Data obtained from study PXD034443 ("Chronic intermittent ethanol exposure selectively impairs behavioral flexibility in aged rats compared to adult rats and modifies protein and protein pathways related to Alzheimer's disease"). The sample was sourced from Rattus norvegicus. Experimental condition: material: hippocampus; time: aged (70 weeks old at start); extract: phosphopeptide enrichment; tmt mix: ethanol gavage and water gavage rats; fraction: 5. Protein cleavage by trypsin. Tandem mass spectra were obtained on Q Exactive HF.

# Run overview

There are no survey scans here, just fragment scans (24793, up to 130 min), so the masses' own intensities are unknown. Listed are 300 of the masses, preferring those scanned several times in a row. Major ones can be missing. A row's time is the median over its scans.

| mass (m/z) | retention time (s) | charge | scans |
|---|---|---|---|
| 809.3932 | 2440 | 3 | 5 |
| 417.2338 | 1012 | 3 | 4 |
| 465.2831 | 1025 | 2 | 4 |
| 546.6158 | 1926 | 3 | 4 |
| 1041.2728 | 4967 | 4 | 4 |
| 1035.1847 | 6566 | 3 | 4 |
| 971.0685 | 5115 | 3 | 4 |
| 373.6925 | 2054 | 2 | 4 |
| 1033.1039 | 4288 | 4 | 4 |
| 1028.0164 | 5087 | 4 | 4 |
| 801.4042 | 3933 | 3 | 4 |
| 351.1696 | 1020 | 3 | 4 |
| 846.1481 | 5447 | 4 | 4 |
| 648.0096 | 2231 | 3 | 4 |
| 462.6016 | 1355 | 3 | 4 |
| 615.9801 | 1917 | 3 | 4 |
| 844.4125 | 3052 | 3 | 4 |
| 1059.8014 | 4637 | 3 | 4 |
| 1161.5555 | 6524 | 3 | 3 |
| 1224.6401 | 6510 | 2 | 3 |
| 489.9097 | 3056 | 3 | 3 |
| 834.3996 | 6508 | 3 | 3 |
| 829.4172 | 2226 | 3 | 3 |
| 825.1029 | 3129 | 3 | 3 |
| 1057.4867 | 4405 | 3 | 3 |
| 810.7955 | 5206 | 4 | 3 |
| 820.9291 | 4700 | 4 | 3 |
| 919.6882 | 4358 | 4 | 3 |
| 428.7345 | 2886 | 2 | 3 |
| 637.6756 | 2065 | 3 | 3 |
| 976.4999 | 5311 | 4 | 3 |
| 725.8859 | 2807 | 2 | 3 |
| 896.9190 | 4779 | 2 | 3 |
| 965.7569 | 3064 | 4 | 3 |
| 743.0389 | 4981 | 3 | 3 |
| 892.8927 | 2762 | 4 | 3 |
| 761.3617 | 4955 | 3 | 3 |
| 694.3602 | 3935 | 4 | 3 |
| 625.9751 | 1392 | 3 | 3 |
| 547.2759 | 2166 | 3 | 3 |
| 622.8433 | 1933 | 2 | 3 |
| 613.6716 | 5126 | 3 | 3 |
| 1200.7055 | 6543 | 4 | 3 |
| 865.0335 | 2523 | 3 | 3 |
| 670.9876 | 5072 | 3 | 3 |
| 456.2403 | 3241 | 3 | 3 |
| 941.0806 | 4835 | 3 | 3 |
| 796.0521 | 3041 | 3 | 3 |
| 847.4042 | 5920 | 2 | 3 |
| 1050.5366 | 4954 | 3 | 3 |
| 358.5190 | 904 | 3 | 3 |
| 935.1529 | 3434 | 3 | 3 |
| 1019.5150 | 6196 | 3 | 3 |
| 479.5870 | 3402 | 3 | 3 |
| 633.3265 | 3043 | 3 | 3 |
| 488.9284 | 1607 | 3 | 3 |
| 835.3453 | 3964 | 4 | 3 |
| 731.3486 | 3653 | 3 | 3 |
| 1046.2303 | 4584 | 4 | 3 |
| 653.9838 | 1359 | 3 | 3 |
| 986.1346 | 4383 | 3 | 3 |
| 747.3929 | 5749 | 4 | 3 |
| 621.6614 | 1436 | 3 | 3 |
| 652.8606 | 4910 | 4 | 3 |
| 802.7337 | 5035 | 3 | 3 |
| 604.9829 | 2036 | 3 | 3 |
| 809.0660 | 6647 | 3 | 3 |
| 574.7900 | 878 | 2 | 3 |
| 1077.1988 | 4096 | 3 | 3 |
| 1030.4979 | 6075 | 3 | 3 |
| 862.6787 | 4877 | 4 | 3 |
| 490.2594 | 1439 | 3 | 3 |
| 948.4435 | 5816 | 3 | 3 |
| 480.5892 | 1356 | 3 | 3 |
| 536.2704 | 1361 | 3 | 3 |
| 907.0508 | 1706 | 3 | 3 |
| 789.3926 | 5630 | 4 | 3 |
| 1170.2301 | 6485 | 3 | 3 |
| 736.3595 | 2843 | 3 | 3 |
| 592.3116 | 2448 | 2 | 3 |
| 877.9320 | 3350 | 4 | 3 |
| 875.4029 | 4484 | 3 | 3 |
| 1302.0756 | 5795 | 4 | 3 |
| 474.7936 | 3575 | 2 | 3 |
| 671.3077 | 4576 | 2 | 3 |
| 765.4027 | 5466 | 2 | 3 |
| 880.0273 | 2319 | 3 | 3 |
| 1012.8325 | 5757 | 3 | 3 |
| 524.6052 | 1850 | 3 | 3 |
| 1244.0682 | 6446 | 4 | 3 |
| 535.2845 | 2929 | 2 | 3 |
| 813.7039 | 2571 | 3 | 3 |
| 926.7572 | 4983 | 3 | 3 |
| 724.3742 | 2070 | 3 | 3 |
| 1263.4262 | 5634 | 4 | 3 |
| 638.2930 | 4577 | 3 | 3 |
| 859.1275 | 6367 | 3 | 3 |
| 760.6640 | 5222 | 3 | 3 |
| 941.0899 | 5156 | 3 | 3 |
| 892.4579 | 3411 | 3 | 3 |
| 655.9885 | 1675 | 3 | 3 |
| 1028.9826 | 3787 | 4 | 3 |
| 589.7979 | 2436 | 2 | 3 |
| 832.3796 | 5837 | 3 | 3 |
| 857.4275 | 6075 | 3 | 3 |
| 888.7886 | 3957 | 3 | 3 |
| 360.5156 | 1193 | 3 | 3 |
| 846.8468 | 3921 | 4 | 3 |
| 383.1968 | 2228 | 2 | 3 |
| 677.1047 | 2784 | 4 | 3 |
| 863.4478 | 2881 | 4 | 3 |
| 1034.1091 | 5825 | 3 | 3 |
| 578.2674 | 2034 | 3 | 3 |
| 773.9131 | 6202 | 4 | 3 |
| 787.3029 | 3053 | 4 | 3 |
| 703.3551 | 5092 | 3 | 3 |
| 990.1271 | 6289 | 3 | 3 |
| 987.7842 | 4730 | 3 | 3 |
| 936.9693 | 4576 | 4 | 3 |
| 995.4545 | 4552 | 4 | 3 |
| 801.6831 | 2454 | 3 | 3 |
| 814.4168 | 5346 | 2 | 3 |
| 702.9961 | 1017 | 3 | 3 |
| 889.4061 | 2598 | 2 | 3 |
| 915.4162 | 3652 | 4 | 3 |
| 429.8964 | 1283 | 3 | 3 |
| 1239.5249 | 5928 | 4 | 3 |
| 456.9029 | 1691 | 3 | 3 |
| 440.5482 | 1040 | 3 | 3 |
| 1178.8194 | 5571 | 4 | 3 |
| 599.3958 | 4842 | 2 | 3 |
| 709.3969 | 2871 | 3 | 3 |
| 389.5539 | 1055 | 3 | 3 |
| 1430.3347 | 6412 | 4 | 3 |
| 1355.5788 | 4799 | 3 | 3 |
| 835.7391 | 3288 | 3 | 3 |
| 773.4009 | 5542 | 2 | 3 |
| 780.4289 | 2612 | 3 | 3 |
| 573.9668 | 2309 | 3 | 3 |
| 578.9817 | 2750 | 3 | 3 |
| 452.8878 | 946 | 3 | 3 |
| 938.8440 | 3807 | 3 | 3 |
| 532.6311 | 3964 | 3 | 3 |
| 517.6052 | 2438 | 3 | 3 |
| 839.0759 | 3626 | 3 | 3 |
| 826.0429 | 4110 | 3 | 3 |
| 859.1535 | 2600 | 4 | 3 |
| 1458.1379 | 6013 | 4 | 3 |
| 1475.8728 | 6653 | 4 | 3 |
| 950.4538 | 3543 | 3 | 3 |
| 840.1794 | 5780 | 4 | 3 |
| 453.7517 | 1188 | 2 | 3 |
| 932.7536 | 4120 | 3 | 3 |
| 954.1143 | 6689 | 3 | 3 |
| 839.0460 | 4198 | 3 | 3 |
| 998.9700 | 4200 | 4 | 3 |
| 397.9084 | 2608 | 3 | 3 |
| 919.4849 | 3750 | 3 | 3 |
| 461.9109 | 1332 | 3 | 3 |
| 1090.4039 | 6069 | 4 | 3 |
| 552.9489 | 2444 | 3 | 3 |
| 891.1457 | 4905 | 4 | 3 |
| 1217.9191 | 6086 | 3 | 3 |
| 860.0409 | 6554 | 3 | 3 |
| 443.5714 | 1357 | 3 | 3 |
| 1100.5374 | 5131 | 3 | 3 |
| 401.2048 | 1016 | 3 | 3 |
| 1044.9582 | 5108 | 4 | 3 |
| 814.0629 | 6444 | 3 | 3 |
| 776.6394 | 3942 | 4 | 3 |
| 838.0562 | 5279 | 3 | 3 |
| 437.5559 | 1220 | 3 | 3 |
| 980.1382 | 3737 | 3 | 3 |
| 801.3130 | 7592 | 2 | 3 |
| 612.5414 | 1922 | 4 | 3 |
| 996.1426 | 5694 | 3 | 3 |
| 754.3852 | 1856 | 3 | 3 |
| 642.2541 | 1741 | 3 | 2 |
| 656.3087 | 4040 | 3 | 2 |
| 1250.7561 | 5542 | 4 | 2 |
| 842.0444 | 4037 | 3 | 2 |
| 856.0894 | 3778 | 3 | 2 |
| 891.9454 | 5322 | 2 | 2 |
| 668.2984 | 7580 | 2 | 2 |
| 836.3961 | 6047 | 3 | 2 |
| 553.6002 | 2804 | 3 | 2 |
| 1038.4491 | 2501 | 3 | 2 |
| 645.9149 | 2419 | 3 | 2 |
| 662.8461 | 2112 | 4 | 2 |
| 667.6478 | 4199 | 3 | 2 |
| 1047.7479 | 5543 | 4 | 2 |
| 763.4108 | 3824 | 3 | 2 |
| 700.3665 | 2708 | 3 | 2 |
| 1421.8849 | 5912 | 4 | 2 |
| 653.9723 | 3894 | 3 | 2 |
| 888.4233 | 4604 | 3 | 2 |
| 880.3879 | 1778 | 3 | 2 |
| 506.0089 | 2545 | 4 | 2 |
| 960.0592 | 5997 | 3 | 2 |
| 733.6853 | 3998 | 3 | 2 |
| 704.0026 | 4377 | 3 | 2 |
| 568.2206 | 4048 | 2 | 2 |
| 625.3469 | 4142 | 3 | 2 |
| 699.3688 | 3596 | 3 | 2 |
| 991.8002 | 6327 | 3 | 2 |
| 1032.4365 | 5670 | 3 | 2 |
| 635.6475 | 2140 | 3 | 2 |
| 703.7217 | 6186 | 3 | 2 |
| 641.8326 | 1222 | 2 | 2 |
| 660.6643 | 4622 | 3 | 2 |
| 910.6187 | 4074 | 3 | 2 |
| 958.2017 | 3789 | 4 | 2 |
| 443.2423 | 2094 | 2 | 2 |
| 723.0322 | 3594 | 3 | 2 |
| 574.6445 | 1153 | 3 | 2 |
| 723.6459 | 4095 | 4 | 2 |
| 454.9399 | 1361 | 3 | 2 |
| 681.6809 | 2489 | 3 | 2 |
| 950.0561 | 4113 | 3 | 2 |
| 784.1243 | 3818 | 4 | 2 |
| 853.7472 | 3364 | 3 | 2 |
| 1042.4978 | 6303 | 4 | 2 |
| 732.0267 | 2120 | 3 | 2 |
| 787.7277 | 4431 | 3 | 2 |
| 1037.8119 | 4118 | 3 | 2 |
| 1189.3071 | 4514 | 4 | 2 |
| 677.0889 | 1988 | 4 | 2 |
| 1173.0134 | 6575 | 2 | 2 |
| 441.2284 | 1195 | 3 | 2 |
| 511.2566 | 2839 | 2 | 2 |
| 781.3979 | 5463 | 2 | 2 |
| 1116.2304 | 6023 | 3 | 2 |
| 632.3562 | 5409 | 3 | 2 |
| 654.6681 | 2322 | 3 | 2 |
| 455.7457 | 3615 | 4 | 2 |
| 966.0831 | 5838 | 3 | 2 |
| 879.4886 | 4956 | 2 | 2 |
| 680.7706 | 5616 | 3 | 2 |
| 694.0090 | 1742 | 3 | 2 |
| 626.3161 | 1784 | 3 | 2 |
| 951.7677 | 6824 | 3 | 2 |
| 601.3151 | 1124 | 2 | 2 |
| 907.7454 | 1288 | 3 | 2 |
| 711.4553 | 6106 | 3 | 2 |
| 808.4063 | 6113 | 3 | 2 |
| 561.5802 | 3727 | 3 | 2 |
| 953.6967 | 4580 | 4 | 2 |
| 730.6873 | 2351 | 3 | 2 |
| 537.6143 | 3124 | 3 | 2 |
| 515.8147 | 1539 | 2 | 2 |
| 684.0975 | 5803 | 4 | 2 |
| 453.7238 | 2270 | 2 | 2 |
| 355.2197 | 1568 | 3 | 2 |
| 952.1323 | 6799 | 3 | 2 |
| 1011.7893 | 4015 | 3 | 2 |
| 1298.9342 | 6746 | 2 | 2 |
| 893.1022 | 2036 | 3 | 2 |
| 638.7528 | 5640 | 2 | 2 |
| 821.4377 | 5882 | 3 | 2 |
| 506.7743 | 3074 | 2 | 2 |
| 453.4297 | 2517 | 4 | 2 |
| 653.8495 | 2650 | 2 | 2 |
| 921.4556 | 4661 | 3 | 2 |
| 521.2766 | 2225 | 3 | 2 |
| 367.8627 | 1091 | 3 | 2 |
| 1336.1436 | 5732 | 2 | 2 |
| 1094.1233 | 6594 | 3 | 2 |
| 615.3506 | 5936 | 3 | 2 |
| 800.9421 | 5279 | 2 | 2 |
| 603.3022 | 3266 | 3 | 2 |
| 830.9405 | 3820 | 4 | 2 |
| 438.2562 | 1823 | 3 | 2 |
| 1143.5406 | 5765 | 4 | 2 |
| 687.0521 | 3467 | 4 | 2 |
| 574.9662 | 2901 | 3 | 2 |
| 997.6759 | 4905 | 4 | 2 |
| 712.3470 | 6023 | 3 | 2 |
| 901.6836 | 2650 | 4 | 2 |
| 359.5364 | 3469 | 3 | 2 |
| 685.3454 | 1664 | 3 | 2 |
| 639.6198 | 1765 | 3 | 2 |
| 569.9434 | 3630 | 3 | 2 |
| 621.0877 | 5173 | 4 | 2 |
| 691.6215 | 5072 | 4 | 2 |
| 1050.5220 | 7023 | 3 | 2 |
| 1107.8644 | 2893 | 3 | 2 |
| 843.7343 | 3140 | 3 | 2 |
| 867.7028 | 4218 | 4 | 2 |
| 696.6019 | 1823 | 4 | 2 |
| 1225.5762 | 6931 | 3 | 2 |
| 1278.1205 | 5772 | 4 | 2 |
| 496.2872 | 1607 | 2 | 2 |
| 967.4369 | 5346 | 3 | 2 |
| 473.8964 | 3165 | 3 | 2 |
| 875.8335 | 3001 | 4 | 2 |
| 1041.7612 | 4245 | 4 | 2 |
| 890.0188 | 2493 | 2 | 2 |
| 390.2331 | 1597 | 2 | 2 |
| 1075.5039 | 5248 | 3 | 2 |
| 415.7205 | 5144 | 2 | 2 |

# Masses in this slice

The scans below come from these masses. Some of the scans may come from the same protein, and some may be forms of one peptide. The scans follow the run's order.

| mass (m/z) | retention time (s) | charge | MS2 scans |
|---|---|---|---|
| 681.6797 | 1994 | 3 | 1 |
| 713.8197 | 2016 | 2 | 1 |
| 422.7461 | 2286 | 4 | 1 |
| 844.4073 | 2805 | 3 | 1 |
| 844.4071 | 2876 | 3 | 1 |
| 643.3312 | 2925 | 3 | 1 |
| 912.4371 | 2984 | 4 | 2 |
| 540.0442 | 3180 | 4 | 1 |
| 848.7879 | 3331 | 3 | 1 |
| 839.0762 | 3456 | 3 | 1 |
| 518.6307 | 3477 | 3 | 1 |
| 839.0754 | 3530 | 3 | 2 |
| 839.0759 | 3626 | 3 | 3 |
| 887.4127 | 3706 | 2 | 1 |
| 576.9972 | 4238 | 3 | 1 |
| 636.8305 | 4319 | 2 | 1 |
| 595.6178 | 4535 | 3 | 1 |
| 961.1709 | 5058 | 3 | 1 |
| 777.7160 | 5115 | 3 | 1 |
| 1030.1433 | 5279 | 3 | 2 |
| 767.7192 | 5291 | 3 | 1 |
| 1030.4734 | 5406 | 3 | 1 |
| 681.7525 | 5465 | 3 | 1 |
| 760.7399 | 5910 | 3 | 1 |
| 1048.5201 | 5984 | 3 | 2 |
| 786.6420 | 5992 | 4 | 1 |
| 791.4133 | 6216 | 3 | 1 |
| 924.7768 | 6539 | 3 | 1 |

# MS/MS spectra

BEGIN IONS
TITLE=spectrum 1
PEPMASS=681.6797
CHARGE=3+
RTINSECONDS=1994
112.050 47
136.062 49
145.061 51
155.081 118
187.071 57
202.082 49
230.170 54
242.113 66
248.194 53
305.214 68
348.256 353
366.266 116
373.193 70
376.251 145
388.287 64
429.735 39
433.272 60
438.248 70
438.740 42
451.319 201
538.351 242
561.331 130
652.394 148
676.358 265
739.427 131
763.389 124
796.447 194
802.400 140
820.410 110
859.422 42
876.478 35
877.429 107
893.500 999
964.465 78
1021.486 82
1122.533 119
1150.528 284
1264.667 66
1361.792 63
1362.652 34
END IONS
Interpretation: (tmtpro)-AGQDSGGSGEPGSNSK(tmtpro)
Confidence in the match: 0.99
Interpreted peaks: internal-SG = 145.061, internal-PG = 155.081, internal-GE = 187.071, internal-SN = 202.082, internal-PGS = 242.113, whole tag = 305.214, a1 = 348.256, b1 = 376.251, b2 = 433.272, y6-H2O 2+ = 438.248, y6-NH3 2+ = 438.740, y1 = 451.319, y2 = 538.351, b3 = 561.331, y3 = 652.394, b4 = 676.358, y4 = 739.427, b5 = 763.389, y5 = 796.447, b6-H2O = 802.400, b6 = 820.410, b7-H2O = 859.422, y6-NH3 = 876.478, b7 = 877.429, y6 = 893.500, b8 = 964.465, b9 = 1021.486, a10 = 1122.533, b10 = 1150.528

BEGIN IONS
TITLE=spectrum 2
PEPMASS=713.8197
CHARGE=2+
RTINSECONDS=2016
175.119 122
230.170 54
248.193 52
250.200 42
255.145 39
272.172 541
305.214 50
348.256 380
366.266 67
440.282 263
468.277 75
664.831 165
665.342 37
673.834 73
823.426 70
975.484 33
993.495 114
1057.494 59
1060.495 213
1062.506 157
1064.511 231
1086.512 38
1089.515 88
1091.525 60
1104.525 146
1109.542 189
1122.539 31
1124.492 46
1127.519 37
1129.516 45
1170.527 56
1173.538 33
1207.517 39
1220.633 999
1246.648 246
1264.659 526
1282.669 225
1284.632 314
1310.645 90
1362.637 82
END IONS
Interpretation: (tmtpro)-YM(ox)SGQTS(ph)PR
Confidence in the match: 0.80
Other possibilities: (tmtpro)-YM(ox)S(ph)GQTSPR, 0.05
Interpreted peaks for the first candidate: y1 = 175.119, y2-NH3 = 255.145, y2 = 272.172, whole tag = 305.214, a1 = 440.282, b1 = 468.277, precursor-H3PO4 2+ = 664.831, b5-CH4SO = 823.426, b7-H3PO4 = 1057.494

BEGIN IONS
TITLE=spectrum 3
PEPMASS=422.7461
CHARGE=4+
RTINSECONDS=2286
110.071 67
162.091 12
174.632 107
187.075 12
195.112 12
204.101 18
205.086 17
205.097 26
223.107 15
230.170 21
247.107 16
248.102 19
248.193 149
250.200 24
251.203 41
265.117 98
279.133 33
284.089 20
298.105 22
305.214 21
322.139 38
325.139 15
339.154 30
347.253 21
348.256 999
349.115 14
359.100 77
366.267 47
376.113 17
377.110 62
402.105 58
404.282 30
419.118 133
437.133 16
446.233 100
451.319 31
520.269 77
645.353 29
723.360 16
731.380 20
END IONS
Interpretation: (tmtpro)-VLSHTEEHK(tmtpro)
Confidence in the match: 0.90
Interpreted peaks: H immonium = 110.071, whole tag = 305.214, b1 = 404.282, y1 = 451.319

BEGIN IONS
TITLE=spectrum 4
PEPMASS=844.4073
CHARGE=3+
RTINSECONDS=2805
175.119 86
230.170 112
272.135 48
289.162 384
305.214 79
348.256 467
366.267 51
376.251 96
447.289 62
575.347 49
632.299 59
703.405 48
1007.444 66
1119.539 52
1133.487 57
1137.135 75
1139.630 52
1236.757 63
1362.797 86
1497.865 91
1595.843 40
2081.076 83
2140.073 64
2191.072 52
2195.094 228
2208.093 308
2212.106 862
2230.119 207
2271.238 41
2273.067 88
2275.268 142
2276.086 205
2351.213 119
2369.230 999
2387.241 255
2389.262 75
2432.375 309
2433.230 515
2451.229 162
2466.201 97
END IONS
Interpretation: (tmtpro)-AAQQTK(tmtpro)GS(ph)YM(ox)EVEDNR
Confidence in the match: 0.70
Other possibilities: (tmtpro)-AAQQTK(tmtpro)GSY(ph)M(ox)EVEDNR, 0.25
Interpreted peaks for the first candidate: y1 = 175.119, y2-NH3 = 272.135, y2 = 289.162, whole tag = 305.214, a1 = 348.256, b1 = 376.251, b2 = 447.289, b3 = 575.347, y5 = 632.299, b4 = 703.405, y8-CH4SO = 1007.444, b6 = 1236.757, b8-H3PO4 = 1362.797

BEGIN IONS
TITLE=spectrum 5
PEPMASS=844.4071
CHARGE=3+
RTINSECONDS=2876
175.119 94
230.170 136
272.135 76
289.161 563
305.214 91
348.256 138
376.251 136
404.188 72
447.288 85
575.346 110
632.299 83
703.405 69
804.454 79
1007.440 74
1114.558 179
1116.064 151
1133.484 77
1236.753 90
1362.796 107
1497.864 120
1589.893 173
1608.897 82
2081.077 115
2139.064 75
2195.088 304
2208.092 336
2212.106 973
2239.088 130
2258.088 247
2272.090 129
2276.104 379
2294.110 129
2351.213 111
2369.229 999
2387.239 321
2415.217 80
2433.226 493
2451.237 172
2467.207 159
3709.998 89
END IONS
Interpretation: (tmtpro)-AAQQTK(tmtpro)GS(ph)YM(ox)EVEDNR
Confidence in the match: 0.80
Other possibilities: (tmtpro)-AAQQTK(tmtpro)GSY(ph)M(ox)EVEDNR, 0.20
Interpreted peaks for the first candidate: y1 = 175.119, y2-NH3 = 272.135, y2 = 289.161, whole tag = 305.214, a1 = 348.256, b1 = 376.251, y3 = 404.188, b2 = 447.288, b3 = 575.346, y5 = 632.299, b4 = 703.405, b5 = 804.454, y8-CH4SO = 1007.440, b6 = 1236.753, b8-H3PO4 = 1362.796

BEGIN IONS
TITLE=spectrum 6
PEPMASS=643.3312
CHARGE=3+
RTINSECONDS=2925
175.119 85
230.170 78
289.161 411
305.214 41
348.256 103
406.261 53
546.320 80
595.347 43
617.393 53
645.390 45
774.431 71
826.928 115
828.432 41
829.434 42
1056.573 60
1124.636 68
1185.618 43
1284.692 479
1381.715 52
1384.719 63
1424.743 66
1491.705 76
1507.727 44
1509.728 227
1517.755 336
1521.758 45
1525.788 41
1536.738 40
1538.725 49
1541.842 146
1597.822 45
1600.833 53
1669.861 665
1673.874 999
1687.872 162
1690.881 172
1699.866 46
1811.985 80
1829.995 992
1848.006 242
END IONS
Interpretation: (tmtpro)-TAS(ph)VEYK(tmtpro)GDGGR
Confidence in the match: 0.98
Interpreted peaks: y1 = 175.119, y3 = 289.161, whole tag = 305.214, b1 = 406.261, b3-H3PO4 = 546.320, b4-H3PO4 = 645.390, b5-H3PO4 = 774.431, y7 = 1056.573, y8 = 1185.618, y9 = 1284.692, y11-H3PO4 = 1424.743, b9-H3PO4 = 1541.842

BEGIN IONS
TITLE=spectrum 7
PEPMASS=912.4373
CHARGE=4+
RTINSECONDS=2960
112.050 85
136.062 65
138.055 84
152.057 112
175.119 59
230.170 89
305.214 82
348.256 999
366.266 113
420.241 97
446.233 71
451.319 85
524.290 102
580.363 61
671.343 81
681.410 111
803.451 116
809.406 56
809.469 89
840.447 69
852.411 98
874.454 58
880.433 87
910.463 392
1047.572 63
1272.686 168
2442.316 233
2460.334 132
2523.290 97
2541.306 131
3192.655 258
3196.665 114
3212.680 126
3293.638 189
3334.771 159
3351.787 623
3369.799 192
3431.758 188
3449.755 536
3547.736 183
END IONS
Interpretation: (tmtpro)-DHNLGS(ph)PPK(tmtpro)S(ph)PTHAS(ph)PQHTQTEK(tmtpro)
Confidence in the match: 0.80
Other possibilities: (tmtpro)-DHNLGS(ph)PPK(tmtpro)S(ph)PT(ph)HASPQHTQTEK(tmtpro), 0.10
Interpreted peaks for the first candidate: whole tag = 305.214, b1 = 420.241, y1 = 451.319, y6 2+ = 524.290, y2 = 580.363, b3 = 671.343, y3 = 681.410, y4 = 809.469, y13-H3PO4 2+ = 874.454, y17 3+ = 880.433, b6-H3PO4 = 910.463, y6 = 1047.572, y8 = 1272.686, y17-H3PO4 = 2541.306

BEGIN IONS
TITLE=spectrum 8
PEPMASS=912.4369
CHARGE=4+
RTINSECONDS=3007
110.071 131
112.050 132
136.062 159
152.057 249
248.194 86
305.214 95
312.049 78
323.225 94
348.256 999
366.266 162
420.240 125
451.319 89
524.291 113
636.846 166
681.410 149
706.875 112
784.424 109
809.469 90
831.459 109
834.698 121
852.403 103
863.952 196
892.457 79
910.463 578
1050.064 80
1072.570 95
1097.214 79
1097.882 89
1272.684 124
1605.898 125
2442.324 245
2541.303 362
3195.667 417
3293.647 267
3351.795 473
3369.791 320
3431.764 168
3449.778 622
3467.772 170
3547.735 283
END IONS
Interpretation: (tmtpro)-DHNLGS(ph)PPK(tmtpro)S(ph)PTHAS(ph)PQHTQTEK(tmtpro)
Confidence in the match: 0.75
Other possibilities: (tmtpro)-DHNLGS(ph)PPK(tmtpro)SPT(ph)HAS(ph)PQHTQTEK(tmtpro), 0.10
Interpreted peaks for the first candidate: H immonium = 110.071, whole tag = 305.214, b1 = 420.240, y1 = 451.319, y6 2+ = 524.291, y8 2+ = 636.846, y3 = 681.410, y10-H3PO4 2+ = 706.875, b4 = 784.424, y4 = 809.469, b6-H3PO4 = 910.463, y8 = 1272.684, y17-H3PO4 = 2541.303

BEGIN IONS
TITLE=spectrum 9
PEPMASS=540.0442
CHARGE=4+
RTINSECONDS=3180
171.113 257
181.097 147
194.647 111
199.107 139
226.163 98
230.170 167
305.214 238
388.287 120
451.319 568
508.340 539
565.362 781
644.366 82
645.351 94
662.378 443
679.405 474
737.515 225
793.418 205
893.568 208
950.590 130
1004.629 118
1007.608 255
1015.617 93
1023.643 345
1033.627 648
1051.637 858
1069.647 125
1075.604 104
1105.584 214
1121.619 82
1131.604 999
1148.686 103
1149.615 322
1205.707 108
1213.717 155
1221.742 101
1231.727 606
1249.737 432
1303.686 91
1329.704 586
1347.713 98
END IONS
Interpretation: (tmtpro)-K(tmtpro)SS(ph)GTPTMNGGK(tmtpro)
Confidence in the match: 0.50
Other possibilities: (tmtpro)-K(tmtpro)S(ph)SGTPTMNGGK(tmtpro), 0.30; (tmtpro)-K(tmtpro)SSGT(ph)PTMNGGK(tmtpro), 0.15
Interpreted peaks for the first candidate: internal-TP-CO = 171.113, internal-TP-H2O = 181.097, internal-TP = 199.107, y1 2+ = 226.163, whole tag = 305.214, y1 = 451.319, y2 = 508.340, y3 = 565.362, y4-NH3 = 662.378, y4 = 679.405, b1 = 737.515, y5-NH3 = 793.418, b3-H3PO4 = 893.568, b4-H3PO4 = 950.590, b5-H3PO4 = 1051.637, a5 = 1121.619, b5-H2O = 1131.604, b6-H3PO4 = 1148.686, b5 = 1149.615, b7-H3PO4 = 1249.737, b7-H2O = 1329.704, b7 = 1347.713

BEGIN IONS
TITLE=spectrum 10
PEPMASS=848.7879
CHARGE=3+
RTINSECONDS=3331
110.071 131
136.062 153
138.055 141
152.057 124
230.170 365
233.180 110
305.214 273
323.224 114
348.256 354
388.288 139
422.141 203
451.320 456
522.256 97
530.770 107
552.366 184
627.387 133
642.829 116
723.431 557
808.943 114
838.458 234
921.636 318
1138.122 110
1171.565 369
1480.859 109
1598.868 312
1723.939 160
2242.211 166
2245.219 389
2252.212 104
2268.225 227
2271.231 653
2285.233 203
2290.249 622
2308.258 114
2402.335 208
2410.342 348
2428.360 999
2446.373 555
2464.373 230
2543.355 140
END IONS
Interpretation: (tmtpro)-K(tmtpro)ALGSTSGTS(ph)QDGNTK(tmtpro)
Confidence in the match: 0.60
Other possibilities: (tmtpro)-K(tmtpro)ALGSTSGT(ph)SQDGNTK(tmtpro), 0.20
Interpreted peaks for the first candidate: whole tag = 305.214, y1 = 451.320, y2 = 552.366, b7 2+ = 627.387, y4 = 723.431, y5 = 838.458, b3 = 921.636, b10-H3PO4 = 1480.859, b12-H3PO4 = 1723.939

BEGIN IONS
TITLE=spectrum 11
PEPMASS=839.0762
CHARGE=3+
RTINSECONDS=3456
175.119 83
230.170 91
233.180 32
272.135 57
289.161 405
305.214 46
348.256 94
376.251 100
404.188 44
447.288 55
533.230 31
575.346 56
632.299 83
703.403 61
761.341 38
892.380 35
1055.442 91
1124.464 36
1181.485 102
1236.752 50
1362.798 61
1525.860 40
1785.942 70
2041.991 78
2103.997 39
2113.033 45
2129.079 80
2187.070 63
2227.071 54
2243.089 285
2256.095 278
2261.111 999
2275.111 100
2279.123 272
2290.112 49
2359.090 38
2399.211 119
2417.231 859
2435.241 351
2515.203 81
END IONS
Interpretation: (tmtpro)-AAQQTK(tmtpro)GS(ph)YMEVEDNR
Confidence in the match: 0.98
Interpreted peaks: y1 = 175.119, y2-NH3 = 272.135, y2 = 289.161, whole tag = 305.214, a1 = 348.256, b1 = 376.251, y3 = 404.188, b2 = 447.288, y4 = 533.230, b3 = 575.346, y5 = 632.299, b4 = 703.403, y6 = 761.341, y7 = 892.380, y8 = 1055.442, y9-H3PO4 = 1124.464, y10-H3PO4 = 1181.485, b6 = 1236.752, b8-H3PO4 = 1362.798, b9-H3PO4 = 1525.860, b11-H3PO4 = 1785.942, y15-H3PO4 = 2041.991, b14-H3PO4 = 2129.079, b14 = 2227.071, precursor = 2515.203

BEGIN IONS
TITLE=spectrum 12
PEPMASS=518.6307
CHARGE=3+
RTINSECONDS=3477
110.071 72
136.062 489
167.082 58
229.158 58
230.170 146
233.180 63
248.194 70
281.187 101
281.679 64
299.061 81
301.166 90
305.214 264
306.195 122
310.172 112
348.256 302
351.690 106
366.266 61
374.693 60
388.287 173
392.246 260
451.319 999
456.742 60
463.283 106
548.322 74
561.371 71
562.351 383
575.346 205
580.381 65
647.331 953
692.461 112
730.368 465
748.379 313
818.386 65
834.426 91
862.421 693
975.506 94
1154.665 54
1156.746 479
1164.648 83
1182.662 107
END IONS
Interpretation: (tmtpro)-SAS(-h2o)DTNLQK(tmtpro)
Confidence in the match: 0.60
Other possibilities: (tmtpro)-SASD(-h2o)TNLQK(tmtpro), 0.20; (tmtpro)-SASDT(-h2o)NLQK(tmtpro), 0.05
Interpreted peaks for the first candidate: y2-NH3 2+ = 281.679, whole tag = 305.214, b1 = 392.246, y1 = 451.319, b2 = 463.283, y2-H2O = 561.371, y2-NH3 = 562.351, b4 = 647.331, y3 = 692.461, b5-H2O = 730.368, b5 = 748.379, a6 = 834.426, b6 = 862.421, b7 = 975.506

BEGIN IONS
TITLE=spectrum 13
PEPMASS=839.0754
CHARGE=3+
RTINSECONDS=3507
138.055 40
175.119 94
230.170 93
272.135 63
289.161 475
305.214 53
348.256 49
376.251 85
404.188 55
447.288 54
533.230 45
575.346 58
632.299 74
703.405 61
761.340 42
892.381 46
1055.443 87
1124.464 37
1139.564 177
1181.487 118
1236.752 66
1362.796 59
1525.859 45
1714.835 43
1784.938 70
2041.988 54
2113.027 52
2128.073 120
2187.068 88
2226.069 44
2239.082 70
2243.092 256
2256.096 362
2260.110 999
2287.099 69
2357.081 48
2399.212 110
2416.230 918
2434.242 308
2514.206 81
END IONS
The same precursor as scan 11. Shared peaks include that scan's y1, y2, y3, y4, y5, y6, y7 and y8.
Interpretation: (tmtpro)-AAQQTK(tmtpro)GS(ph)YMEVEDNR
Confidence in the match: 0.98
Interpreted peaks: y1 = 175.119, y2-NH3 = 272.135, y2 = 289.161, whole tag = 305.214, a1 = 348.256, b1 = 376.251, y3 = 404.188, b2 = 447.288, y4 = 533.230, b3 = 575.346, y5 = 632.299, b4 = 703.405, y6 = 761.340, y7 = 892.381, y8 = 1055.443, y9-H3PO4 = 1124.464, y10-H3PO4 = 1181.487, b6 = 1236.752, b8-H3PO4 = 1362.796, b9-H3PO4 = 1525.859, y12-H3PO4 = 1714.835, y15-H3PO4 = 2041.988

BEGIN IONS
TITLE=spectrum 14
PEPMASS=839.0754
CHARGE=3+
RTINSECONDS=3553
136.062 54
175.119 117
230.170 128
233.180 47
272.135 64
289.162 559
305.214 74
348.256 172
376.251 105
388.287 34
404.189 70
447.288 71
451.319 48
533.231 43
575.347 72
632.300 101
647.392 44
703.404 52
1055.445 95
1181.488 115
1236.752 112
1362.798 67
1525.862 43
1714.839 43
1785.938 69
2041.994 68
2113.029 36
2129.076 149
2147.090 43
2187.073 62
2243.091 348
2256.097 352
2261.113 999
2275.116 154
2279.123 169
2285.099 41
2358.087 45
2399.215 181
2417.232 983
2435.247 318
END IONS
The same precursor as scan 13. Shared peaks include scan 13's b4, b6, y1, y2, y3, y4, y5 and y8.
Interpretation: (tmtpro)-AAQQTK(tmtpro)GS(ph)YMEVEDNR
Confidence in the match: 0.99
Interpreted peaks: y1 = 175.119, y2-NH3 = 272.135, y2 = 289.162, whole tag = 305.214, a1 = 348.256, b1 = 376.251, y3 = 404.189, b2 = 447.288, y4 = 533.231, b3 = 575.347, y5 = 632.300, b7 2+ = 647.392, b4 = 703.404, y8 = 1055.445, y10-H3PO4 = 1181.488, b6 = 1236.752, b8-H3PO4 = 1362.798, b9-H3PO4 = 1525.862, y12-H3PO4 = 1714.839, b11-H3PO4 = 1785.938, y15-H3PO4 = 2041.994, b14-H3PO4 = 2129.076

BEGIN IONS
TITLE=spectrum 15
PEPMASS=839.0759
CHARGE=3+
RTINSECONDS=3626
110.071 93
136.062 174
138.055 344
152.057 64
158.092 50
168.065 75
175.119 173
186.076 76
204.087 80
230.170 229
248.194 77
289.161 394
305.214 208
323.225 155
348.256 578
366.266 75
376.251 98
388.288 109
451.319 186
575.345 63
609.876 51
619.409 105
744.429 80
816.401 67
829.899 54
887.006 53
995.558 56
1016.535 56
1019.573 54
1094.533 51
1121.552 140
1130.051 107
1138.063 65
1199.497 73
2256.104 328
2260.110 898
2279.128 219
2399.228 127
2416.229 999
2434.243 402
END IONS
The same precursor as scan 11, but 3 min later. A modification may sit on another residue here, which would move the fragments between the two sites. Shared peaks include scan 11's b1, b3, y1 and y2.
Interpretation: (tmtpro)-AAQQT(ph)K(tmtpro)GSYMEVEDNR
Confidence in the match: 0.90
Interpreted peaks: y1-NH3 = 158.092, y1 = 175.119, y2 = 289.161, whole tag = 305.214, a1 = 348.256, b1 = 376.251, b3 = 575.345, b6-H3PO4 2+ = 609.876, y11 2+ = 816.401, y10 = 1199.497

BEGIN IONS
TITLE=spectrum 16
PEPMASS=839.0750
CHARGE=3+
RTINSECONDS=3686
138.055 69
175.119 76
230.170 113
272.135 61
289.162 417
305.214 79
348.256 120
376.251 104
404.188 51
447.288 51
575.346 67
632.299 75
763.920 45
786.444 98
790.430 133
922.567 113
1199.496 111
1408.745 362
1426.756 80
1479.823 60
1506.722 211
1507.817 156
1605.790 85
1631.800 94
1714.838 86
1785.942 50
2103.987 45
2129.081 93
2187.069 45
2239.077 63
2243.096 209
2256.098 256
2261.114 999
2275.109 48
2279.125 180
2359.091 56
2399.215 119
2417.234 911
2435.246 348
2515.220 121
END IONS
The same precursor as scan 13, but 3 min later. A modification may sit on another residue here, which would move the fragments between the two sites. The peaks in common include that scan's b1, b2, b3, y1, y2, y3 and y5.
Interpretation: (tmtpro)-AAQQT(ph)K(tmtpro)GSYMEVEDNR
Confidence in the match: 0.95
Interpreted peaks: y1 = 175.119, y2-NH3 = 272.135, y2 = 289.162, whole tag = 305.214, a1 = 348.256, b1 = 376.251, y3 = 404.188, b2 = 447.288, b3 = 575.346, y5 = 632.299, b5-H3PO4 = 786.444, y10 = 1199.496, y11 = 1631.800, y12-H3PO4 = 1714.838, b11-H3PO4 = 1785.942, b14-H3PO4 = 2129.081, precursor = 2515.220

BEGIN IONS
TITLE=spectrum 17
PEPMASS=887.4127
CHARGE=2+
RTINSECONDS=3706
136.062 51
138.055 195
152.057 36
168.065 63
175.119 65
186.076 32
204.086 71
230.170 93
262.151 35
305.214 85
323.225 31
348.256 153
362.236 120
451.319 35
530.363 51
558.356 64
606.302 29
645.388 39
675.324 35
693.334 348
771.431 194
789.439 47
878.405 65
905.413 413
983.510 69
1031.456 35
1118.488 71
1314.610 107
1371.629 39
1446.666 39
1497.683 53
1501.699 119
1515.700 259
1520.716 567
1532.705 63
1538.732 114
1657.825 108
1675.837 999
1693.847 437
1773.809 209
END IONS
Interpretation: (tmtpro)-GPVSGS(ph)PDSMNVSR
Confidence in the match: 0.99
Interpreted peaks: y1 = 175.119, y2 = 262.151, whole tag = 305.214, b1 = 362.236, a3 = 530.363, b3 = 558.356, y5 = 606.302, b4 = 645.388, y6-H2O = 675.324, y6 = 693.334, b6-H3PO4 = 771.431, precursor-H2O 2+ = 878.405, y8 = 905.413, b8-H3PO4 = 983.510, y10-H3PO4 = 1031.456, y11-H3PO4 = 1118.488, y13-H3PO4 = 1314.610, precursor = 1773.809

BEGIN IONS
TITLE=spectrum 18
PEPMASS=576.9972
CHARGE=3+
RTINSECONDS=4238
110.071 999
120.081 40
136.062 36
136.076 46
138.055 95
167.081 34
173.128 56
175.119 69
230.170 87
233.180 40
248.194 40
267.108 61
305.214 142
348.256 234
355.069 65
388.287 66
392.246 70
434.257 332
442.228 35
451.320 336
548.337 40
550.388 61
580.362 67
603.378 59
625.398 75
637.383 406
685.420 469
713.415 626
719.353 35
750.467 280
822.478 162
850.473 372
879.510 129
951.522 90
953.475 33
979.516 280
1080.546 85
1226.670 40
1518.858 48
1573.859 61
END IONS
Interpretation: (tmtpro)-EPS(-h2o)LHEIGEK(tmtpro)
Confidence in the match: 0.85
Interpreted peaks: H immonium = 110.071, internal-PS(-h2o) = 167.081, internal-HE = 267.108, whole tag = 305.214, b1 = 434.257, y1 = 451.320, y2 = 580.362, y3 = 637.383, a4 = 685.420, b4 = 713.415, y4 = 750.467, a5 = 822.478, b5 = 850.473, y5 = 879.510, a6 = 951.522, b6 = 979.516

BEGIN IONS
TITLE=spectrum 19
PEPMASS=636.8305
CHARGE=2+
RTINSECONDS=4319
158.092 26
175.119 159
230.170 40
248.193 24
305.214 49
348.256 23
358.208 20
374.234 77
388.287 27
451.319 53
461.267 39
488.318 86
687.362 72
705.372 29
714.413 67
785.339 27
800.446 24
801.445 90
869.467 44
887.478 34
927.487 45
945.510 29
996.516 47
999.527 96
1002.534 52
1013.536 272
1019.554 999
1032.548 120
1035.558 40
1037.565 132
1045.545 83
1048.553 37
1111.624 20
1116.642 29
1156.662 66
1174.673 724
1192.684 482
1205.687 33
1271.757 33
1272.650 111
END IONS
Interpretation: (tmtpro)-S(ph)SPEISLR
Confidence in the match: 0.90
Interpreted peaks: y1-NH3 = 158.092, y1 = 175.119, whole tag = 305.214, y3-NH3 = 358.208, b2-H3PO4 = 461.267, y4 = 488.318, b4-H3PO4 = 687.362, y6 = 714.413, b4 = 785.339, b5-H3PO4 = 800.446, y7 = 801.445, b6-H3PO4 = 887.478, precursor = 1272.650

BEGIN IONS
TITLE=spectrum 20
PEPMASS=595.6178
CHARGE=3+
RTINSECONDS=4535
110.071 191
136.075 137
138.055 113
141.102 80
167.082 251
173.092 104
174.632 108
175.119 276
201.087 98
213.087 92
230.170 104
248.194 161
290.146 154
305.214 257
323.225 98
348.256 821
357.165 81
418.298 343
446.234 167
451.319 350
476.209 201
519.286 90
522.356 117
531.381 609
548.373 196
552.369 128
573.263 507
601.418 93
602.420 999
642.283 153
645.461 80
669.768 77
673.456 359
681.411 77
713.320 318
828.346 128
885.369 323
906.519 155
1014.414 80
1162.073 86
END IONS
Interpretation: (tmtpro)-LIAAEGDAS(ph)PGEDR
Confidence in the match: 0.99
Interpreted peaks: internal-AE-CO = 173.092, y1 = 175.119, internal-AE = 201.087, y2 = 290.146, whole tag = 305.214, y7-H3PO4 2+ = 357.165, b1 = 418.298, y4 = 476.209, b2 = 531.381, y5 = 573.263, b3 = 602.420, y6-H3PO4 = 642.283, a4 = 645.461, b4 = 673.456, y7-H3PO4 = 713.320, y8-H3PO4 = 828.346, y9-H3PO4 = 885.369, y10-H3PO4 = 1014.414

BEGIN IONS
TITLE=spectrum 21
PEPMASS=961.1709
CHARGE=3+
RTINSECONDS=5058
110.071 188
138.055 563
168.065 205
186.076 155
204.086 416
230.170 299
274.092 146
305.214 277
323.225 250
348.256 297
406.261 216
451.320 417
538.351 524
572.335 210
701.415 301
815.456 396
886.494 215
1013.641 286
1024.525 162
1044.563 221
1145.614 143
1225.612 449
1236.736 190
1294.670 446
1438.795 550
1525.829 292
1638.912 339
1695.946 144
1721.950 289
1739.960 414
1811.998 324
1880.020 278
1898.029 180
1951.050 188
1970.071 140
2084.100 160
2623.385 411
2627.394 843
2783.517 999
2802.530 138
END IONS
Interpretation: (tmtpro)-LQRPLTPGS(ph)SDSLTASANYSK(tmtpro)
Confidence in the match: 0.55
Other possibilities: (tmtpro)-LQRPLTPGSS(ph)DSLTASANYSK(tmtpro), 0.30; (tmtpro)-LQRPLTPGSSDS(ph)LTASANYSK(tmtpro), 0.10
Interpreted peaks for the first candidate: whole tag = 305.214, y1 = 451.320, y2 = 538.351, y3 = 701.415, y4 = 815.456, y5 = 886.494, b6 = 1013.641, y7 = 1044.563, y8 = 1145.614, b9-H3PO4 = 1236.736, b11-H3PO4 = 1438.795, b12-H3PO4 = 1525.829, b13-H3PO4 = 1638.912, b14-H3PO4 = 1739.960, b16-H3PO4 = 1898.029

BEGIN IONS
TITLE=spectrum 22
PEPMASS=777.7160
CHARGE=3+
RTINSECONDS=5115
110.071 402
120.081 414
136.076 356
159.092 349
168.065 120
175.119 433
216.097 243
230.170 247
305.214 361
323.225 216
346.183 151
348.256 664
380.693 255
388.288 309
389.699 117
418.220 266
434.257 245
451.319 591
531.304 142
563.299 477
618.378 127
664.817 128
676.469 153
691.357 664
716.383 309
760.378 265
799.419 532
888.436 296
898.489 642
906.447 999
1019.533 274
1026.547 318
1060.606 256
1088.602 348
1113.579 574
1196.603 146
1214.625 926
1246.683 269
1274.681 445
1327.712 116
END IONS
Interpretation: (tmtpro)-EEQSQITSQVT(ph)GQIGWR
Confidence in the match: 0.99
Interpreted peaks: W immonium = 159.092, y1 = 175.119, internal-QS = 216.097, whole tag = 305.214, y3 = 418.220, b1 = 434.257, y4 = 531.304, b2 = 563.299, b3 = 691.357, y6 = 716.383, b4-H2O = 760.378, y7-H3PO4 = 799.419, b5-H2O = 888.436, y8-H3PO4 = 898.489, b5 = 906.447, b6 = 1019.533, y9-H3PO4 = 1026.547, y10-H3PO4 = 1113.579, y11-H3PO4 = 1214.625, y12-H3PO4 = 1327.712

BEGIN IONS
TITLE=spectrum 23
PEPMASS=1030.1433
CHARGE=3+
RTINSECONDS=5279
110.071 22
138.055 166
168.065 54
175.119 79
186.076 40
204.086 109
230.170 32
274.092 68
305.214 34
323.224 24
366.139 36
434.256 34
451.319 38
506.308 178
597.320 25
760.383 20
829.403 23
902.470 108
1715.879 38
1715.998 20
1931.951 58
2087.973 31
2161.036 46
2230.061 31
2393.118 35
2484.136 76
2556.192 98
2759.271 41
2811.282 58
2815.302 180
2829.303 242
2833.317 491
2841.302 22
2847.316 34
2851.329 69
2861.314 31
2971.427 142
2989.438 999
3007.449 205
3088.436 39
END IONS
Interpretation: (tmtpro)-EYYS(ph)TESESLTNGGQRPPSDAFLR
Confidence in the match: 0.65
Other possibilities: (tmtpro)-EYYST(ph)ESESLTNGGQRPPSDAFLR, 0.20; (tmtpro)-EYYSTES(ph)ESLTNGGQRPPSDAFLR, 0.05
Interpreted peaks for the first candidate: y1 = 175.119, whole tag = 305.214, b1 = 434.256, y4 = 506.308, b2 = 597.320, b3 = 760.383, b4-H3PO4 = 829.403, y8 = 902.470, y16 = 1715.879, y18 = 1931.951, b21-H3PO4 = 2556.192

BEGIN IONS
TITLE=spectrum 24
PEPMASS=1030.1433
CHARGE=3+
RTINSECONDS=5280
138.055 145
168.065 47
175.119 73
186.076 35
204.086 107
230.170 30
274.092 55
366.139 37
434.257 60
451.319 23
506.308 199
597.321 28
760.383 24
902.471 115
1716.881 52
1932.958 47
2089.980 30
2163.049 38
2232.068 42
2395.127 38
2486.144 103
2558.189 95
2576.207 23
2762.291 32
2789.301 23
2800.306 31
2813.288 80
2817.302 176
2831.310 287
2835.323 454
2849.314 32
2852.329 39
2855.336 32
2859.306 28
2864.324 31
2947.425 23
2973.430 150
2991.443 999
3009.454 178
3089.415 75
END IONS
Interpretation: (tmtpro)-EYYS(ph)TESESLTNGGQRPPSDAFLR
Confidence in the match: 0.35
Other possibilities: (tmtpro)-EYYSTES(ph)ESLTNGGQRPPSDAFLR, 0.20; (tmtpro)-EYYST(ph)ESESLTNGGQRPPSDAFLR, 0.15; (tmtpro)-EYYSTESES(ph)LTNGGQRPPSDAFLR, 0.10
Interpreted peaks for the first candidate: y1 = 175.119, b1 = 434.257, y4 = 506.308, b2 = 597.321, b3 = 760.383, y8 = 902.471

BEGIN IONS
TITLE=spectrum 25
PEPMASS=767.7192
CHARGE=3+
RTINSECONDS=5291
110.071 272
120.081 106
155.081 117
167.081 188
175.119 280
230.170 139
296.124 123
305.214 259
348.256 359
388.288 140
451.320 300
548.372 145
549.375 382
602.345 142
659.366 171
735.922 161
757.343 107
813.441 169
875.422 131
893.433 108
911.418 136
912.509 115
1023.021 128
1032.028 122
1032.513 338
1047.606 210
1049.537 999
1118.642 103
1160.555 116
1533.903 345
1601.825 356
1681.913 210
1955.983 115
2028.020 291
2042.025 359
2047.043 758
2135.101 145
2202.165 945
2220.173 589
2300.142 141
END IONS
Interpretation: (tmtpro)-S(ph)VEGPGVLEPSLEEYRR
Confidence in the match: 0.90
Interpreted peaks: y1 = 175.119, whole tag = 305.214, b3-H3PO4 = 602.345, b4-H3PO4 = 659.366, b4 = 757.343, b6-H3PO4 = 813.441, b6 = 911.418, b7-H3PO4 = 912.509, y8-NH3 = 1032.513, y8 = 1049.537, y14 = 1601.825

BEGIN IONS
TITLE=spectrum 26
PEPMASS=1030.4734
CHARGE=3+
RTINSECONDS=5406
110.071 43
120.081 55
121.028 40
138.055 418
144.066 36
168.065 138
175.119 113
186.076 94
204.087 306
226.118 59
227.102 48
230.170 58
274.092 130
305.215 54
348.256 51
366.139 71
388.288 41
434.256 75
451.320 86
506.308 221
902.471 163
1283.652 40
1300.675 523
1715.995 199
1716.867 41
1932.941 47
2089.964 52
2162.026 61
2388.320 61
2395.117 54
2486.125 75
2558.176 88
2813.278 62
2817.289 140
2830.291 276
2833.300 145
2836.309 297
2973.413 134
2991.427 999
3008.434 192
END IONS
Interpretation: (tmtpro)-EYYS(ph)TESESLTN(deam)GGQRPPSDAFLR
Confidence in the match: 0.80
Interpreted peaks: F immonium = 120.081, y1 = 175.119, whole tag = 305.215, b1 = 434.256, y4 = 506.308, y8 = 902.471, y12-NH3 = 1283.652, y12 = 1300.675, y16 = 1716.867, y18 = 1932.941, b16-H3PO4 = 2089.964, y22-H3PO4 = 2395.117, b20-H3PO4 = 2486.125, y23-H3PO4 = 2558.176

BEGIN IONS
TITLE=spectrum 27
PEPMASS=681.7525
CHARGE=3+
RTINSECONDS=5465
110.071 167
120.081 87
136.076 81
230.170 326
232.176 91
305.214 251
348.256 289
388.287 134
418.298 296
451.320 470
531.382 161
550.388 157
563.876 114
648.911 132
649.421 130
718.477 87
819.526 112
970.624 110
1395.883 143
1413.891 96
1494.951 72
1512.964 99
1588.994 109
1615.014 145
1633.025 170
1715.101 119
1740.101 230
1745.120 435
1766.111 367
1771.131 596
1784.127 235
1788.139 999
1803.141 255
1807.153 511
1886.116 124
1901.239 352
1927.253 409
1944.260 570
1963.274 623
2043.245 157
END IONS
Interpretation: (tmtpro)-LLYK(tmtpro)TS(ph)VVK(tmtpro)
Confidence in the match: 0.90
Other possibilities: (tmtpro)-LLYK(tmtpro)T(ph)SVVK(tmtpro), 0.10
Interpreted peaks for the first candidate: Y immonium = 136.076, whole tag = 305.214, b1 = 418.298, y1 = 451.320, b2 = 531.382, y2 = 550.388, b4 2+ = 563.876, b6-H3PO4 2+ = 648.911, y4-H3PO4 = 718.477, y5-H3PO4 = 819.526, b7-H3PO4 = 1395.883, b8-H3PO4 = 1494.951, precursor = 2043.245

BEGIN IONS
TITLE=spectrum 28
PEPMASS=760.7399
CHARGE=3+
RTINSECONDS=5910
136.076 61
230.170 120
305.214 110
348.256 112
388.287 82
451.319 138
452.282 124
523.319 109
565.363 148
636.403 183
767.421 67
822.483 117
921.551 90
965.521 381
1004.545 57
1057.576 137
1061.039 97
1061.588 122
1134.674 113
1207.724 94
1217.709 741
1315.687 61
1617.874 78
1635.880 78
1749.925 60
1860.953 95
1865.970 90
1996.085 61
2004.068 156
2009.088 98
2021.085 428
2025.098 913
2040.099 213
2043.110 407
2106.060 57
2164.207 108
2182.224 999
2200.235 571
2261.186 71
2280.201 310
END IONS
Interpretation: (tmtpro)-FALWVGRT(ph)PTSDNK(tmtpro)
Confidence in the match: 0.99
Interpreted peaks: whole tag = 305.214, y1 = 451.319, b1 = 452.282, b2 = 523.319, y2 = 565.363, b3 = 636.403, y4 = 767.421, b4 = 822.483, b5 = 921.551, y6 = 965.521, b7 = 1134.674, b8-H3PO4 = 1217.709, b8 = 1315.687, b12-H3PO4 = 1617.874, precursor = 2280.201

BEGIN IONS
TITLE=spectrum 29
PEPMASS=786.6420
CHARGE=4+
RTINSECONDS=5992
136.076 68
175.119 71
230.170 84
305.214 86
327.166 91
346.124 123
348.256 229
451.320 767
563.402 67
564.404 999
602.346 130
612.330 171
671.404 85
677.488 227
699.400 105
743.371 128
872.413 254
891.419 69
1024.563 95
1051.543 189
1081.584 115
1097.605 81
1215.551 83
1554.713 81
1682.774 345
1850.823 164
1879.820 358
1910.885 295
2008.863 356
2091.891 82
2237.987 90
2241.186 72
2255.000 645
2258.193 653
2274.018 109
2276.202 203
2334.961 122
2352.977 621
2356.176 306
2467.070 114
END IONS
Interpretation: (tmtpro)-GSYMEVEDNRS(ph)QVETEDLILK(tmtpro)
Confidence in the match: 0.98
Interpreted peaks: Y immonium = 136.076, whole tag = 305.214, internal-TED = 346.124, y1 = 451.320, y2 = 564.404, b3 = 612.330, y3 = 677.488, b4 = 743.371, b5 = 872.413, b13-H3PO4 2+ = 891.419, b8 = 1215.551, b11-H3PO4 = 1554.713, b12-H3PO4 = 1682.774, b13 = 1879.820, b14-H3PO4 = 1910.885, b14 = 2008.863, b15-H2O = 2091.891, b18 = 2467.070

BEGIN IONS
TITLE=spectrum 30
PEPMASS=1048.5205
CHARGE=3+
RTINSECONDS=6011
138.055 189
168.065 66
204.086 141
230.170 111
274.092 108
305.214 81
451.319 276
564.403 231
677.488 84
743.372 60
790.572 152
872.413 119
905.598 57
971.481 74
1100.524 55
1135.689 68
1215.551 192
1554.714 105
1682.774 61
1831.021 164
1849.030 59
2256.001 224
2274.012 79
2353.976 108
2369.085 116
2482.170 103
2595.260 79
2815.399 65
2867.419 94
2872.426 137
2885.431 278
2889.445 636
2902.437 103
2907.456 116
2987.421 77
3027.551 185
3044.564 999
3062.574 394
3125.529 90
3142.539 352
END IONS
The same neutral mass as scan 29, in a different charge state and at about the same time. The peaks in common include scan 29's b4, b5, b8, y1, y2 and y3.
Interpretation: (tmtpro)-GSYMEVEDNRS(ph)QVETEDLILK(tmtpro)
Confidence in the match: 0.98
Interpreted peaks: whole tag = 305.214, y1 = 451.319, y2 = 564.403, y3 = 677.488, b4 = 743.372, y4 = 790.572, b5 = 872.413, y5 = 905.598, b6 = 971.481, b7 = 1100.524, y7 = 1135.689, b8 = 1215.551, b11-H3PO4 = 1554.714, b12-H3PO4 = 1682.774, y13-H3PO4 = 1831.021, b17-H3PO4 = 2256.001, b17 = 2353.976, b18-H3PO4 = 2369.085, b19-H3PO4 = 2482.170, b20-H3PO4 = 2595.260

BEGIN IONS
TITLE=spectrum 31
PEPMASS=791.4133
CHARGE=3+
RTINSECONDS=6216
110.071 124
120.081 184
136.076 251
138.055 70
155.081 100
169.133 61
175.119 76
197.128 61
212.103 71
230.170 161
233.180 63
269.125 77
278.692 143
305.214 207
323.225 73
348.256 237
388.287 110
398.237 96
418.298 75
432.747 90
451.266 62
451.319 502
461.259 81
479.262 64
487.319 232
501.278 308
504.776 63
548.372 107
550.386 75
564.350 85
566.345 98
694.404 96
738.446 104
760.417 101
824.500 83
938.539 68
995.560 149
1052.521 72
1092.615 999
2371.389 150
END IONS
Interpretation: (tmtpro)-LS(ph)PPGGSGSGVPGGGPLLPTAGR
Confidence in the match: 0.90
Interpreted peaks: y1 = 175.119, internal-PGG = 212.103, internal-PGGG = 269.125, whole tag = 305.214, b1 = 418.298, y9-NH3 2+ = 432.747, y10-NH3 2+ = 461.259, internal-PGGGPL = 479.262, b2-H3PO4 = 487.319, y5 = 501.278, b5-H3PO4 = 738.446, y8 = 824.500, y10 = 938.539, y11 = 995.560, y12 = 1092.615

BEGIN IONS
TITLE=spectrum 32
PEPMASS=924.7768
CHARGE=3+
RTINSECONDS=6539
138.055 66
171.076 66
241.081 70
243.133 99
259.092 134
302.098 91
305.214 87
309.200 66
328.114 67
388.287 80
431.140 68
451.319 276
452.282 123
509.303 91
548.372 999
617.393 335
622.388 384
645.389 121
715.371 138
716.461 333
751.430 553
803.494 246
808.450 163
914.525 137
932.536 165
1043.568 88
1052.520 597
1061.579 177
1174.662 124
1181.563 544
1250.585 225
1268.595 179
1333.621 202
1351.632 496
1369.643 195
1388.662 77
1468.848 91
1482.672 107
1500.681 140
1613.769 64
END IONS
Interpretation: (tmtpro)-FGLEGDEESTMLEESVS(ph)PK(tmtpro)
Confidence in the match: 0.99
Interpreted peaks: internal-EE-H2O = 241.081, internal-LE = 243.133, internal-EE = 259.092, internal-EGD = 302.098, whole tag = 305.214, y3-H3PO4 2+ = 309.200, internal-EGDE = 431.140, y1 = 451.319, b1 = 452.282, b2 = 509.303, y2 = 548.372, y3-H3PO4 = 617.393, b3 = 622.388, y3 = 715.371, y4-H3PO4 = 716.461, b4 = 751.430, y5-H3PO4 = 803.494, b5 = 808.450, y6-H3PO4 = 932.536, b7 = 1052.520, y7-H3PO4 = 1061.579, y8-H3PO4 = 1174.662, b8 = 1181.563, b9-H2O = 1250.585, b9 = 1268.595, b10-H2O = 1351.632, b10 = 1369.643, b11-H2O = 1482.672, b11 = 1500.681, b12 = 1613.769

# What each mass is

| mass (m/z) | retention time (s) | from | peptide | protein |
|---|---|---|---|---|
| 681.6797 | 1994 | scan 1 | (tmtpro)-AGQDSGGSGEPGSNSK(tmtpro) | Smpd3 |
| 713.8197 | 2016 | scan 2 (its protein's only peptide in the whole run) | (tmtpro)-YM(ox)SGQTS(ph)PR (site uncertain) | Rabgef1 (rests on one peptide) |
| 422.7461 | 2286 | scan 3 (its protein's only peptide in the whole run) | (tmtpro)-VLSHTEEHK(tmtpro) | Very-long-chain (3R)-3-hydroxyacyl-CoA dehydratase (A6IRH5) (rests on one peptide) |
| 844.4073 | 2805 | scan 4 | (tmtpro)-AAQQTK(tmtpro)GS(ph)YM(ox)EVEDNR (site uncertain) | Aqp4 |
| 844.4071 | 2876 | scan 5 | (tmtpro)-AAQQTK(tmtpro)GS(ph)YM(ox)EVEDNR (site uncertain) | Aqp4 |
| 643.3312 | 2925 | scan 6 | (tmtpro)-TAS(ph)VEYK(tmtpro)GDGGR | Smpd3 |
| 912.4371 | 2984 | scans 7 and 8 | (tmtpro)-DHNLGS(ph)PPK(tmtpro)S(ph)PTHAS(ph)PQHTQTEK(tmtpro) (site uncertain) | Bltp3b |
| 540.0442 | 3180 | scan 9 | (tmtpro)-K(tmtpro)SS(ph)GTPTMNGGK(tmtpro) (site uncertain) | Fgf12 |
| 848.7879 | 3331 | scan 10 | (tmtpro)-K(tmtpro)ALGSTSGTS(ph)QDGNTK(tmtpro) (site uncertain) | Trio |
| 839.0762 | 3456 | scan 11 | (tmtpro)-AAQQTK(tmtpro)GS(ph)YMEVEDNR | Aqp4 |
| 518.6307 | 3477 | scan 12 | (tmtpro)-SAS(-h2o)DTNLQK(tmtpro) (site uncertain) | Bltp3b |
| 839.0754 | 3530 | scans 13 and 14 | (tmtpro)-AAQQTK(tmtpro)GS(ph)YMEVEDNR | Aqp4 |
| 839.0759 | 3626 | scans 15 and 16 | (tmtpro)-AAQQT(ph)K(tmtpro)GSYMEVEDNR | Aqp4 |
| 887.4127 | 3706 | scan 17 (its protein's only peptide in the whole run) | (tmtpro)-GPVSGS(ph)PDSMNVSR | Ikbkb (rests on one peptide) |
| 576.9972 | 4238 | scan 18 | (tmtpro)-EPS(-h2o)LHEIGEK(tmtpro) | Fgf12 |
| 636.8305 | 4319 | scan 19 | (tmtpro)-S(ph)SPEISLR | Bltp3b |
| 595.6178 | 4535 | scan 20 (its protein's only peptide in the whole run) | (tmtpro)-LIAAEGDAS(ph)PGEDR | Hcn4 (rests on one peptide) |
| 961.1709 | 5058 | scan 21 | (tmtpro)-LQRPLTPGS(ph)SDSLTASANYSK(tmtpro) (site uncertain) | Trio |
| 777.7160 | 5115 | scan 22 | (tmtpro)-EEQSQITSQVT(ph)GQIGWR | Ap2m1 |
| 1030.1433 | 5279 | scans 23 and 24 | (tmtpro)-EYYS(ph)TESESLTNGGQRPPSDAFLR (site uncertain) | Bltp3b |
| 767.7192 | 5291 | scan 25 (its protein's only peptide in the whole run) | (tmtpro)-S(ph)VEGPGVLEPSLEEYRR | Fam171a2 (rests on one peptide) |
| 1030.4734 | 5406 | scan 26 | (tmtpro)-EYYS(ph)TESESLTN(deam)GGQRPPSDAFLR (uncertain) | Bltp3b, if the peptide is right |
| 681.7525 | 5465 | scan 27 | (tmtpro)-LLYK(tmtpro)TS(ph)VVK(tmtpro) (site uncertain) | Smpd3 |
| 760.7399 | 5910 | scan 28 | (tmtpro)-FALWVGRT(ph)PTSDNK(tmtpro) | Trio |
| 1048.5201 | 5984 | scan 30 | (tmtpro)-GSYMEVEDNRS(ph)QVETEDLILK(tmtpro) | Aqp4 |
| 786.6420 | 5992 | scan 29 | (tmtpro)-GSYMEVEDNRS(ph)QVETEDLILK(tmtpro) | Aqp4 |
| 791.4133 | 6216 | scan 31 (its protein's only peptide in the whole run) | (tmtpro)-LS(ph)PPGGSGSGVPGGGPLLPTAGR | Nlgn2 (rests on one peptide) |
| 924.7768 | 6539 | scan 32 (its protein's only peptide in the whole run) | (tmtpro)-FGLEGDEESTMLEESVS(ph)PK(tmtpro) | Tln2 (rests on one peptide) |

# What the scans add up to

- Scans 1, 6 and 27: 3 peptides of Sphingomyelin phosphodiesterase 3 (Smpd3, O35049). These scans cover residues 206-217 and 305-329 of its 655 residues.
- Scans 4, 5, 11, 13, 14, 15, 16, 29 and 30: 2 peptides of Aquaporin-4 (Aqp4, P47863). These scans cover residues 269-295 of its 323 residues.
- Scans 7, 8, 12, 19 and 23: 4 peptides of Similar to CG31653-PA, isoform CRA_a (Bltp3b, A6IFS5). These scans cover residues 409-431, 771-794, 950-958 and 1249-1256 of its 1467 residues. Scans 24 and 26 may belong here too.
- Scans 9 and 18: 2 peptides of Fibroblast growth factor 12 (Fgf12, P61150). These scans cover residues 210-219 and 225-236 of its 243 residues.
- Scans 10, 21 and 28: 3 peptides of Triple functional domain protein (Trio, F1M0Z1). These scans cover residues 512-532, 1555-1568 and 2424-2439 of its 3100 residues.